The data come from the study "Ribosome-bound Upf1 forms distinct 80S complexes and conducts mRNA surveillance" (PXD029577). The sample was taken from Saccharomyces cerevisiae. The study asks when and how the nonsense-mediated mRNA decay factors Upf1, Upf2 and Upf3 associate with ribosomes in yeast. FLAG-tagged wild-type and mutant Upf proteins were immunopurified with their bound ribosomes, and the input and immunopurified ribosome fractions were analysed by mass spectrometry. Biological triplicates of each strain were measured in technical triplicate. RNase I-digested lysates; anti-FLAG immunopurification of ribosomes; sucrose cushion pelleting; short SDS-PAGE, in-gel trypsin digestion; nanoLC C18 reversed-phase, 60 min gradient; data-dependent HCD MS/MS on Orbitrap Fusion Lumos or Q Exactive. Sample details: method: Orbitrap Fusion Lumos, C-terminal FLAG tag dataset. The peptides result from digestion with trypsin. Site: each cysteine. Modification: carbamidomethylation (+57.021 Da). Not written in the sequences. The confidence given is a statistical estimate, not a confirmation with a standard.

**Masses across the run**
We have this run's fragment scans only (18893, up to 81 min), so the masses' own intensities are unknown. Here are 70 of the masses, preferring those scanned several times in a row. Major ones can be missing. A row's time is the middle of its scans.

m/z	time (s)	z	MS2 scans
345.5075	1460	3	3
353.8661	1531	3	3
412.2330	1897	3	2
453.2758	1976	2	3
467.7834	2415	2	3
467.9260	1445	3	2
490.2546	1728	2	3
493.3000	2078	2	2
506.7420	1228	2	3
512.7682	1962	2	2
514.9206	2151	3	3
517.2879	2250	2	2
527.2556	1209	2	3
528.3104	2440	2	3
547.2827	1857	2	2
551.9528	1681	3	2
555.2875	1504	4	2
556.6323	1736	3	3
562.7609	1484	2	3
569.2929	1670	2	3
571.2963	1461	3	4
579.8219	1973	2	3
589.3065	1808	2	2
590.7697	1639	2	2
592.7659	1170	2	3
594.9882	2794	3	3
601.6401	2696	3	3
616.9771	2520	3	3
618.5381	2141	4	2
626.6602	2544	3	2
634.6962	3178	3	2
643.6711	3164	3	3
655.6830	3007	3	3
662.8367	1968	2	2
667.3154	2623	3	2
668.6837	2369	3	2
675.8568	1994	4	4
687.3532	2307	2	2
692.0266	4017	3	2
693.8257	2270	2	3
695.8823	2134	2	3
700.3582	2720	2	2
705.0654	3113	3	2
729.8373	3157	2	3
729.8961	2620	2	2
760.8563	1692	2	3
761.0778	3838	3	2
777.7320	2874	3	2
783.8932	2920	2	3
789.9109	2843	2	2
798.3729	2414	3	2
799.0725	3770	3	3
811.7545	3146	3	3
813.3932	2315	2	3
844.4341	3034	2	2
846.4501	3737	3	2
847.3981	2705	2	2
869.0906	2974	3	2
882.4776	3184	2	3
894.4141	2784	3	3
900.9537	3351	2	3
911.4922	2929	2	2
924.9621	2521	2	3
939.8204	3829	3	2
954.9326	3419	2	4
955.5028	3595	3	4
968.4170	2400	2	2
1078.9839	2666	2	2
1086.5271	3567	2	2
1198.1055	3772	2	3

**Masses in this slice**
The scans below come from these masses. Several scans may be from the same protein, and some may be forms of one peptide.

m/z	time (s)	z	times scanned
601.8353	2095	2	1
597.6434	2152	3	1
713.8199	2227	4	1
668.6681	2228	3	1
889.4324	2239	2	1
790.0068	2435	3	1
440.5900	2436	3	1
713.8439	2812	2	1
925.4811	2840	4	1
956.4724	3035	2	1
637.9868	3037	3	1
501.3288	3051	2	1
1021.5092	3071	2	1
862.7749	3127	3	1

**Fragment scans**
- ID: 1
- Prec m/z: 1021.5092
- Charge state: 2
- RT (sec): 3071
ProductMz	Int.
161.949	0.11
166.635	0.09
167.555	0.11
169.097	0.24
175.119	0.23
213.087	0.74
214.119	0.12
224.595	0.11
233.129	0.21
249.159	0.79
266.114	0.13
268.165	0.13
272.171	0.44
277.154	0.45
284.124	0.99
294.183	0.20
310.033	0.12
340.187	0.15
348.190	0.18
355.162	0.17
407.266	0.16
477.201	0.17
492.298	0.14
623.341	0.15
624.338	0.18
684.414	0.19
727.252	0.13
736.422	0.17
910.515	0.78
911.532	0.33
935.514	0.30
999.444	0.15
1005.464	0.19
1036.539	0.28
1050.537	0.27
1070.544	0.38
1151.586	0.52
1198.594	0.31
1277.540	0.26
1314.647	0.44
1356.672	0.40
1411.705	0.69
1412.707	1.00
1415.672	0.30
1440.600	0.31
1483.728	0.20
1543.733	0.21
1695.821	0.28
Candidate peptides:
1. LYAPDAPYTDAQLTDIFK [very high, 99%]
Fragment matches: 294.183 = y2, 407.266 = y3, 623.341 = y5, 736.422 = y6, 935.514 = y8, 1050.537 = y9, 1151.586 = y10, 1314.647 = y11, 1411.705 = y12, 277.154 = b2, 348.190 = b3, 249.159 = a2, 284.124 = int(APD), 355.162 = int(APDA), 1412.707 = y12 isotope
Probable second peptide in the scan: VNDFDISHAYDYPAVSAQCPELWIPR (3+), giving 175.119 = y1, 214.119 = b2, 272.171 = y2, 684.414 = y5, 910.515 = y7, 999.444 = b9, 1070.544 = y8, 1198.594 = y9, 1277.540 = b11, 1356.672 = y11, 1440.600 = b12

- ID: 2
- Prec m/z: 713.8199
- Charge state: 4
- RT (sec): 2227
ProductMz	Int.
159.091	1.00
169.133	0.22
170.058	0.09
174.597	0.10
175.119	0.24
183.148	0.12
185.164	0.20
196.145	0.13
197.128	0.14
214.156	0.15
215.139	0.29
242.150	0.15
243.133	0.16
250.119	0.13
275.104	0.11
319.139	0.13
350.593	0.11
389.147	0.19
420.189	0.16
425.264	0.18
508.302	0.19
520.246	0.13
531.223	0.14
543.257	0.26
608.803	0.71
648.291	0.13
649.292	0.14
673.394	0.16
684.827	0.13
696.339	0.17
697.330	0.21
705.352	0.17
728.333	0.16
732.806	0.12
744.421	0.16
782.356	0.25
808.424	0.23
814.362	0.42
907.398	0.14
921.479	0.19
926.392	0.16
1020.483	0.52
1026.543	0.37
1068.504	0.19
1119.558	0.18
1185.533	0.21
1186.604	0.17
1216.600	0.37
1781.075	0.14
Candidate peptides:
1. IENYQYDLWGDSTETNDHVM[Oxidation]HLR [very high, 99%]
Fragment matches: 175.119 = y1, 425.264 = y3, 808.424 = y6, 684.827 = y11++, 728.333 = y12++, 814.362 = y14++, 907.398 = y15++, 243.133 = b2, 520.246 = b4, 648.291 = b5, 926.392 = b7, 508.302 = y4-CH4SO, 1020.483 = y8-NH3, 696.339 = y12-CH4SO++, 782.356 = y14-CH4SO++, 215.139 = a2, 159.091 = immonium W

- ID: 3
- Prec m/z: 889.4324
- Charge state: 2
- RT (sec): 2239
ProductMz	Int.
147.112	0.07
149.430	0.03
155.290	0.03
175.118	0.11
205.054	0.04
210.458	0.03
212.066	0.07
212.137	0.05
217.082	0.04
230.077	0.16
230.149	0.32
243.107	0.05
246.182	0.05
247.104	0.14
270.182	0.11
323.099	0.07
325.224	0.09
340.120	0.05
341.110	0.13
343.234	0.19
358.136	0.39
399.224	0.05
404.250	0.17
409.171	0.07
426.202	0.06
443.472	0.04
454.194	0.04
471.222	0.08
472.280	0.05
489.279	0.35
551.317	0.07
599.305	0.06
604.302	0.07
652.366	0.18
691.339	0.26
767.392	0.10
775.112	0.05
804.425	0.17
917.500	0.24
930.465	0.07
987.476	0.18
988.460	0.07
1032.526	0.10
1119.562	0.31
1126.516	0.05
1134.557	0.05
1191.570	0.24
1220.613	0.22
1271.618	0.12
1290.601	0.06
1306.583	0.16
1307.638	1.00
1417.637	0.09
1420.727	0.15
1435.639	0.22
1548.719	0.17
Candidate peptides:
1. TKIEDGFGYDTFGTVK [very high, 99%]
Fragment matches: 147.112 = y1, 246.182 = y2, 404.250 = y4, 551.317 = y5, 652.366 = y6, 767.392 = y7, 930.465 = y8, 987.476 = y9, 1134.557 = y10, 1191.570 = y11, 1306.583 = y12, 1435.639 = y13, 1548.719 = y14, 230.149 = b2, 343.234 = b3, 472.280 = b4, 1126.516 = b10, 1417.637 = y13-H2O, 212.137 = b2-H2O, 325.224 = b3-H2O

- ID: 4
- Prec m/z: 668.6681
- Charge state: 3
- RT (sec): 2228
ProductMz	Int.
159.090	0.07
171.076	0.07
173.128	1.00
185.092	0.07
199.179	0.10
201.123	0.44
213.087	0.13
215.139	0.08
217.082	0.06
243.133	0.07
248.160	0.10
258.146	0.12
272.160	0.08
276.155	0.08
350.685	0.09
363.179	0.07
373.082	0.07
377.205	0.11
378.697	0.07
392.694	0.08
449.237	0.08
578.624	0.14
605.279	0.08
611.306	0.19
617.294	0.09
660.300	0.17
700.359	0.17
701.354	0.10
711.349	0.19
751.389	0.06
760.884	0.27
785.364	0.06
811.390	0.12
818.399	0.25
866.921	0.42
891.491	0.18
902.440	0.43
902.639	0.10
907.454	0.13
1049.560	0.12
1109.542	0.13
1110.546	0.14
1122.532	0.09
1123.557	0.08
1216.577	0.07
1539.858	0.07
Candidate peptides:
1. SIAPDVPRDELAESFTEK [very high, 99%]
Fragment matches: 276.155 = y2, 377.205 = y3, 611.306 = y5, 811.390 = y7, 711.349 = y12++, 760.884 = y13++, 818.399 = y14++, 866.921 = y15++, 902.440 = y16++, 201.123 = b2, 272.160 = b3, 258.146 = y2-H2O, 907.454 = y8-NH3, 173.128 = a2, 185.092 = int(PD-CO), 213.087 = int(PD), 215.139 = int(EL-CO), 217.082 = int(ES), 243.133 = int(EL)

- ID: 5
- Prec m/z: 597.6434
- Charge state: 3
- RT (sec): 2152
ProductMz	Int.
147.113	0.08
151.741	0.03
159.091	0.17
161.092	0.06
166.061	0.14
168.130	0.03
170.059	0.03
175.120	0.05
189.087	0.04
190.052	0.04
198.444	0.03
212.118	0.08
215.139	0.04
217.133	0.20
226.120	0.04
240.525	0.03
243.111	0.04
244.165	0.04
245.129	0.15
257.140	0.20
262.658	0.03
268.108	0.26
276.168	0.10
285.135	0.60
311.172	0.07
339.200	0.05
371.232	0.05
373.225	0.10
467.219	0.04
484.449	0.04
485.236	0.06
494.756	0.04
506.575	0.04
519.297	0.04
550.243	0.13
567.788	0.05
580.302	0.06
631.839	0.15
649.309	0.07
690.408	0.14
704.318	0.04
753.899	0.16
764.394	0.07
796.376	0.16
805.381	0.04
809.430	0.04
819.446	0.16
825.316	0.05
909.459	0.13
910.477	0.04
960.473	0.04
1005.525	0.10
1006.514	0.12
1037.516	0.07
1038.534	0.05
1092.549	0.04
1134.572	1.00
Candidate peptides:
1. FHPFKPQLFVCSQR [very high, 99%]
Fragment matches: 175.120 = y1, 550.243 = y4, 649.309 = y5, 796.376 = y6, 909.459 = y7, 1037.516 = y8, 1134.572 = y9, 567.788 = y9++, 631.839 = y10++, 753.899 = y12++, 285.135 = b2, 257.140 = a2, 217.133 = int(PF-CO), 226.120 = int(PQ), 245.129 = int(PF), 276.168 = int(FK), 339.200 = int(PQL), 373.225 = int(PFK)

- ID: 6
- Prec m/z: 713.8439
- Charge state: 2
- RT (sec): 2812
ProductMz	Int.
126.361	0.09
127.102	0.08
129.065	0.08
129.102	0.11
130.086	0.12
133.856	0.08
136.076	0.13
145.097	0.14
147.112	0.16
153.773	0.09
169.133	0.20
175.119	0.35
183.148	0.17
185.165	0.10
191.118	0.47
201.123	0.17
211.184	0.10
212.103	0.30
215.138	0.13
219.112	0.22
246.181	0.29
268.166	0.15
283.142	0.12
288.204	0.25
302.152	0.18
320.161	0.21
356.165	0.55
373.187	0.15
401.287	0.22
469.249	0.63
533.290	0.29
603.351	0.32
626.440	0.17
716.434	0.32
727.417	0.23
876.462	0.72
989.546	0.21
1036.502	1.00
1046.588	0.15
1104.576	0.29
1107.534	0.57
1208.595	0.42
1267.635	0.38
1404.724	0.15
Candidate peptides:
1. AFTACCLSDILR [very high, 99%]
Fragment matches: 175.119 = y1, 288.204 = y2, 401.287 = y3, 603.351 = y5, 716.434 = y6, 876.462 = y7, 1036.502 = y8, 1107.534 = y9, 1208.595 = y10, 219.112 = b2, 320.161 = b3, 302.152 = b3-H2O, 373.187 = b4-H2O, 191.118 = a2, 201.123 = int(LS)

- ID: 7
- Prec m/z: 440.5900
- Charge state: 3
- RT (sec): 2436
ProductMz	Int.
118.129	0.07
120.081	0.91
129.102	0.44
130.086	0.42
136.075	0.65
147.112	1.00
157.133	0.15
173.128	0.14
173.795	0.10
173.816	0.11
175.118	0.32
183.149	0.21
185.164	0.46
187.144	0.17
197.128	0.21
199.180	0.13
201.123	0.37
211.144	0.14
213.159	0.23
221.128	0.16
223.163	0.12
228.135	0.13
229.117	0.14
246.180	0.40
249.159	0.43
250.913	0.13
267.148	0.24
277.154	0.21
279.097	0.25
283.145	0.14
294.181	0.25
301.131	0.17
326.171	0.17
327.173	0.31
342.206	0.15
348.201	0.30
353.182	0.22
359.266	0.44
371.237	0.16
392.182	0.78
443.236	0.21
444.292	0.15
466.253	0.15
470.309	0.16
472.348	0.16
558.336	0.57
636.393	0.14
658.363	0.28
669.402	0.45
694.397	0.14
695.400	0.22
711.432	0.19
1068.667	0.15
Candidate peptides:
1. IYDLSQQILVK [very high, 99%]
Fragment matches: 147.112 = y1, 246.180 = y2, 359.266 = y3, 472.348 = y4, 277.154 = b2, 392.182 = b3, 129.102 = y1-H2O, 130.086 = y1-NH3, 711.432 = y6-NH3, 249.159 = a2, 136.075 = immonium Y

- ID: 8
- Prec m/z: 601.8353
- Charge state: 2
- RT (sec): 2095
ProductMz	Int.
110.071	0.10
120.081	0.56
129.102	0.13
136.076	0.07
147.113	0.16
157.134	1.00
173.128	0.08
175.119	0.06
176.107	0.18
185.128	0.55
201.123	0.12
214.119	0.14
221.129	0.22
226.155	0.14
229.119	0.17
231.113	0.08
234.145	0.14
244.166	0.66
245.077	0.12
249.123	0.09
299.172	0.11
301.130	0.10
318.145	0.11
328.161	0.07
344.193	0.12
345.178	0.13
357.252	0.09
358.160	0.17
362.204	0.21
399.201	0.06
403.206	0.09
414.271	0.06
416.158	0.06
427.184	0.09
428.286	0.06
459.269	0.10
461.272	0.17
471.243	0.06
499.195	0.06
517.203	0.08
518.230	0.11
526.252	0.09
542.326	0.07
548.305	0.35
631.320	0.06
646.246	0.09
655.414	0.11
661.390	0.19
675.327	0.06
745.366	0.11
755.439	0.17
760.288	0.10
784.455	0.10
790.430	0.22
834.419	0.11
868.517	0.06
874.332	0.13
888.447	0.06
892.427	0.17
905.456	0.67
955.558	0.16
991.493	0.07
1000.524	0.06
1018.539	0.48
Candidate peptides:
1. AIIDELSVQSK [high, 90%]
2. LALANNFVQGR [very low, 5%]
Fragment matches for the leading candidate: 147.113 = y1, 234.145 = y2, 362.204 = y3, 461.272 = y4, 548.305 = y5, 661.390 = y6, 790.430 = y7, 905.456 = y8, 1018.539 = y9, 185.128 = b2, 129.102 = y1-H2O, 344.193 = y3-H2O, 345.178 = y3-NH3, 1000.524 = y9-H2O, 157.134 = a2, 173.128 = int(LS-CO), 201.123 = int(LS), 229.119 = int(ID), 245.077 = int(DE), 358.160 = int(IDE), 471.243 = int(IIDE)

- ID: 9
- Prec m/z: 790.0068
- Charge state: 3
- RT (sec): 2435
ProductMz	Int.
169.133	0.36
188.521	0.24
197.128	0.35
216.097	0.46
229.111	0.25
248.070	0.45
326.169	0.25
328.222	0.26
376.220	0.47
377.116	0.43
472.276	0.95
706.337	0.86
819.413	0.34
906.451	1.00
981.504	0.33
Candidate peptides:
1. SCEFCSFELSSQSLSDQTQK [high, 90%]
Fragment matches: 376.220 = y3, 706.337 = y6, 819.413 = y7, 906.451 = y8, 248.070 = b2, 377.116 = b3, 216.097 = int(SQ)

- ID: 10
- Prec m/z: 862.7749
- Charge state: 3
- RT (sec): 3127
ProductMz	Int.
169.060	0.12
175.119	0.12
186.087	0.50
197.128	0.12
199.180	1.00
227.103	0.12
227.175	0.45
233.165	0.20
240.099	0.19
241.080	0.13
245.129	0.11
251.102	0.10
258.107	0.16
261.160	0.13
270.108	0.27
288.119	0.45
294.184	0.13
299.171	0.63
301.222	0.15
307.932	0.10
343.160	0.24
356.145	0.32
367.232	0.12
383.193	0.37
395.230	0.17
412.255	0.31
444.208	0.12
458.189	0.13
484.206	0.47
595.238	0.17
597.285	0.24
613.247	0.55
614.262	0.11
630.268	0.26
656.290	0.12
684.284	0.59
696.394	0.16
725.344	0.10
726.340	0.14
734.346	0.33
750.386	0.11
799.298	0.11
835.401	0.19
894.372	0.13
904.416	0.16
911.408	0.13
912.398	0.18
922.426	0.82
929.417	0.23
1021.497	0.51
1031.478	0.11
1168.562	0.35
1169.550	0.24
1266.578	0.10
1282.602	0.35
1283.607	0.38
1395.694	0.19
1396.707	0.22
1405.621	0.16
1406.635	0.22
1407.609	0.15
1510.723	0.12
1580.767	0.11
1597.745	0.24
Candidate peptides:
1. LIGQILTSYSDLNFVSTHSDTFK [very high, 99%]
Fragment matches: 294.184 = y2, 395.230 = y3, 597.285 = y5, 734.346 = y6, 835.401 = y7, 922.426 = y8, 1021.497 = y9, 1168.562 = y10, 1282.602 = y11, 1395.694 = y12, 1510.723 = y13, 1597.745 = y14, 1031.478 = y18++, 227.175 = b2, 412.255 = b4, 904.416 = y8-H2O, 199.180 = a2, 299.171 = int(IGQ), 343.160 = int(DLN), 1283.607 = y11 isotope, 1396.707 = y12 isotope

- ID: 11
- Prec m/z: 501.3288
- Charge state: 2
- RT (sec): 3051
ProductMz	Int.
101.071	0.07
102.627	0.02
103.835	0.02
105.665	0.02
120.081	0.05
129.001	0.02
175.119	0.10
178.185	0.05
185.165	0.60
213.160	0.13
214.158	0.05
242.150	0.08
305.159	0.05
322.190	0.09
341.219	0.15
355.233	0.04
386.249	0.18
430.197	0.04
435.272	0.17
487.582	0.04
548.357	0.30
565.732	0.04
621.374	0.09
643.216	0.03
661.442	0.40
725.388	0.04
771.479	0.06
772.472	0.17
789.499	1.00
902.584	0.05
Candidate peptides:
1. VIQILLFR [very high, 99%]
Fragment matches: 175.119 = y1, 322.190 = y2, 435.272 = y3, 548.357 = y4, 661.442 = y5, 789.499 = y6, 902.584 = y7, 213.160 = b2, 341.219 = b3, 305.159 = y2-NH3, 772.472 = y6-NH3, 185.165 = a2, 242.150 = int(IQ), 355.233 = int(IQI), 101.071 = immonium Q, 120.081 = immonium F

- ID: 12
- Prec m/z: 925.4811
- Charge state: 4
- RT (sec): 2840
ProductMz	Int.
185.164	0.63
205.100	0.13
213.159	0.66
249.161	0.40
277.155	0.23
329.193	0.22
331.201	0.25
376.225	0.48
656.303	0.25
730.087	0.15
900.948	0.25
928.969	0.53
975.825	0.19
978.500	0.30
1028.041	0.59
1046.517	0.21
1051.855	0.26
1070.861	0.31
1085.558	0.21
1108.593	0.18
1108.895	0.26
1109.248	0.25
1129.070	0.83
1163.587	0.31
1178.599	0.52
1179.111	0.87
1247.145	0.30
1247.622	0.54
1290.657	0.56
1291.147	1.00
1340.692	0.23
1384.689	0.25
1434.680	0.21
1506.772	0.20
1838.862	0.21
Candidate peptides:
1. VLYLGAASGTSVSHVSDVVGPEGVVYAVEFSHRPGR [high, 90%]
Fragment matches: 329.193 = y3, 928.969 = y17++, 978.500 = y18++, 1028.041 = y19++, 1085.558 = y20++, 1129.070 = y21++, 1178.599 = y22++, 1247.145 = y23++, 1290.657 = y24++, 1051.855 = y31+++, 1070.861 = y32+++, 213.159 = b2, 376.225 = b3, 185.164 = a2, 249.161 = int(LY-CO), 277.155 = int(LY), 1179.111 = y22++ isotope

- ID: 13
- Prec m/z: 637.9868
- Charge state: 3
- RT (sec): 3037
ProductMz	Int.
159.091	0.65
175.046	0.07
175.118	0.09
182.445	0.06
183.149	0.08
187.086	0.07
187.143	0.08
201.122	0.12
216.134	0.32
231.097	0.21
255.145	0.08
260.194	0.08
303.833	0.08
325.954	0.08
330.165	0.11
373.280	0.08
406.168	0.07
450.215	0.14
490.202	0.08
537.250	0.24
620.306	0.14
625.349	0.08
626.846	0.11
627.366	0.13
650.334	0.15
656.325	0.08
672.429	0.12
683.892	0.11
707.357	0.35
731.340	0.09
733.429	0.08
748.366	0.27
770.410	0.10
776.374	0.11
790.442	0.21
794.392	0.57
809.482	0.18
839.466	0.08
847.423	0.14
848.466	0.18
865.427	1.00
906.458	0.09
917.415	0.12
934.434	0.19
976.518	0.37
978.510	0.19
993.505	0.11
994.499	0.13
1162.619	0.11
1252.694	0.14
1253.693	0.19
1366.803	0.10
Candidate peptides:
1. YNQTLQWLASGLSDSTK [very high, 99%]
Fragment matches: 450.215 = y4, 537.250 = y5, 650.334 = y6, 707.357 = y7, 794.392 = y8, 865.427 = y9, 978.510 = y10, 406.168 = b3, 620.306 = b5, 748.366 = b6, 934.434 = b7, 776.374 = y8-H2O, 847.423 = y9-H2O, 490.202 = b4-NH3, 731.340 = b6-NH3, 917.415 = b7-NH3, 201.122 = int(LS), 159.091 = immonium W
Probable second peptide in the scan: SKTEVLSDLQHAIDILK (3+), giving 216.134 = b2, 373.280 = y3, 672.429 = y6, 809.482 = y7, 1252.694 = y11

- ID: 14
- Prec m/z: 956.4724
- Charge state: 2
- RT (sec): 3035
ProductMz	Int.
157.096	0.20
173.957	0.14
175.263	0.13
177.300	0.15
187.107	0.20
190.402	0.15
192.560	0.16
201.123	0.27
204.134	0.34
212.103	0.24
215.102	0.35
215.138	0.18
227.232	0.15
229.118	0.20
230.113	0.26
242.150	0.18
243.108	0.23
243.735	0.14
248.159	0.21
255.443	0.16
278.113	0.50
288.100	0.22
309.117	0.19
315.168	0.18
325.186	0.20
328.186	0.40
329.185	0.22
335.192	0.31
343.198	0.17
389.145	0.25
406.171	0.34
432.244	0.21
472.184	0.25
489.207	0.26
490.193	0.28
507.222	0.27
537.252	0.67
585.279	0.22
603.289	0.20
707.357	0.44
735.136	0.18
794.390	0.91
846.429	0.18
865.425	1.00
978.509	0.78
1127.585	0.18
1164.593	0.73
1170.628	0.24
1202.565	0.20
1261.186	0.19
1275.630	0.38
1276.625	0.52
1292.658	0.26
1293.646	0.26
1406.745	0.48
Same neutral mass as scan 13, at another charge and at about the same time. The peaks in common include that scan's b3, y5, y7, y8, y9 and y10.
Candidate peptides:
1. YNQTLQWLASGLSDSTK [very high, 99%]
Fragment matches: 248.159 = y2, 335.192 = y3, 537.252 = y5, 707.357 = y7, 794.390 = y8, 865.425 = y9, 978.509 = y10, 1164.593 = y11, 1292.658 = y12, 278.113 = b2, 406.171 = b3, 507.222 = b4, 1275.630 = y12-NH3, 389.145 = b3-NH3, 489.207 = b4-H2O, 490.193 = b4-NH3, 201.123 = int(LS), 212.103 = int(QT-H2O), 215.138 = int(TL), 230.113 = int(QT), 242.150 = int(LQ), 243.108 = int(NQ), 325.186 = int(QTL-H2O), 343.198 = int(QTL), 1276.625 = y12-NH3 isotope

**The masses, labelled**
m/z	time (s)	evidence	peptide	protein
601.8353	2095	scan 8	AIIDELSVQSK	-
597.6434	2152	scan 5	FHPFKPQLFVCSQR	ERB1
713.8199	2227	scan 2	IENYQYDLWGDSTETNDHVM[Oxidation]HLR	ERB1
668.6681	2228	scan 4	SIAPDVPRDELAESFTEK	PDS5
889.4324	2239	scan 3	TKIEDGFGYDTFGTVK	ERB1
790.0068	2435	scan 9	SCEFCSFELSSQSLSDQTQK	ARE2
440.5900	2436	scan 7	IYDLSQQILVK	ERB1
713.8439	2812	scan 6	AFTACCLSDILR	PDS5
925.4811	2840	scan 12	VLYLGAASGTSVSHVSDVVGPEGVVYAVEFSHRPGR	NOP1
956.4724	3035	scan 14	YNQTLQWLASGLSDSTK	PDS5
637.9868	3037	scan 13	YNQTLQWLASGLSDSTK	PDS5
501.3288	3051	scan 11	VIQILLFR	PDS5
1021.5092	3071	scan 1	LYAPDAPYTDAQLTDIFK	PDS5
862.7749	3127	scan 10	LIGQILTSYSDLNFVSTHSDTFK	PDS5

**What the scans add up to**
- Scans 1, 4, 6, 10, 11, 13 and 14: 6 peptides of Sister chromatid cohesion protein PDS5 (PDS5, Q04264). These scans cover residues 74-103, 302-324, 547-563, 632-639 and 865-882 of its 1277 residues.
- Scans 2, 3, 5 and 7: 4 peptides of Ribosome biogenesis protein ERB1 (ERB1, Q04660). These scans cover residues 303-325, 528-543, 647-660 and 664-674 of its 807 residues.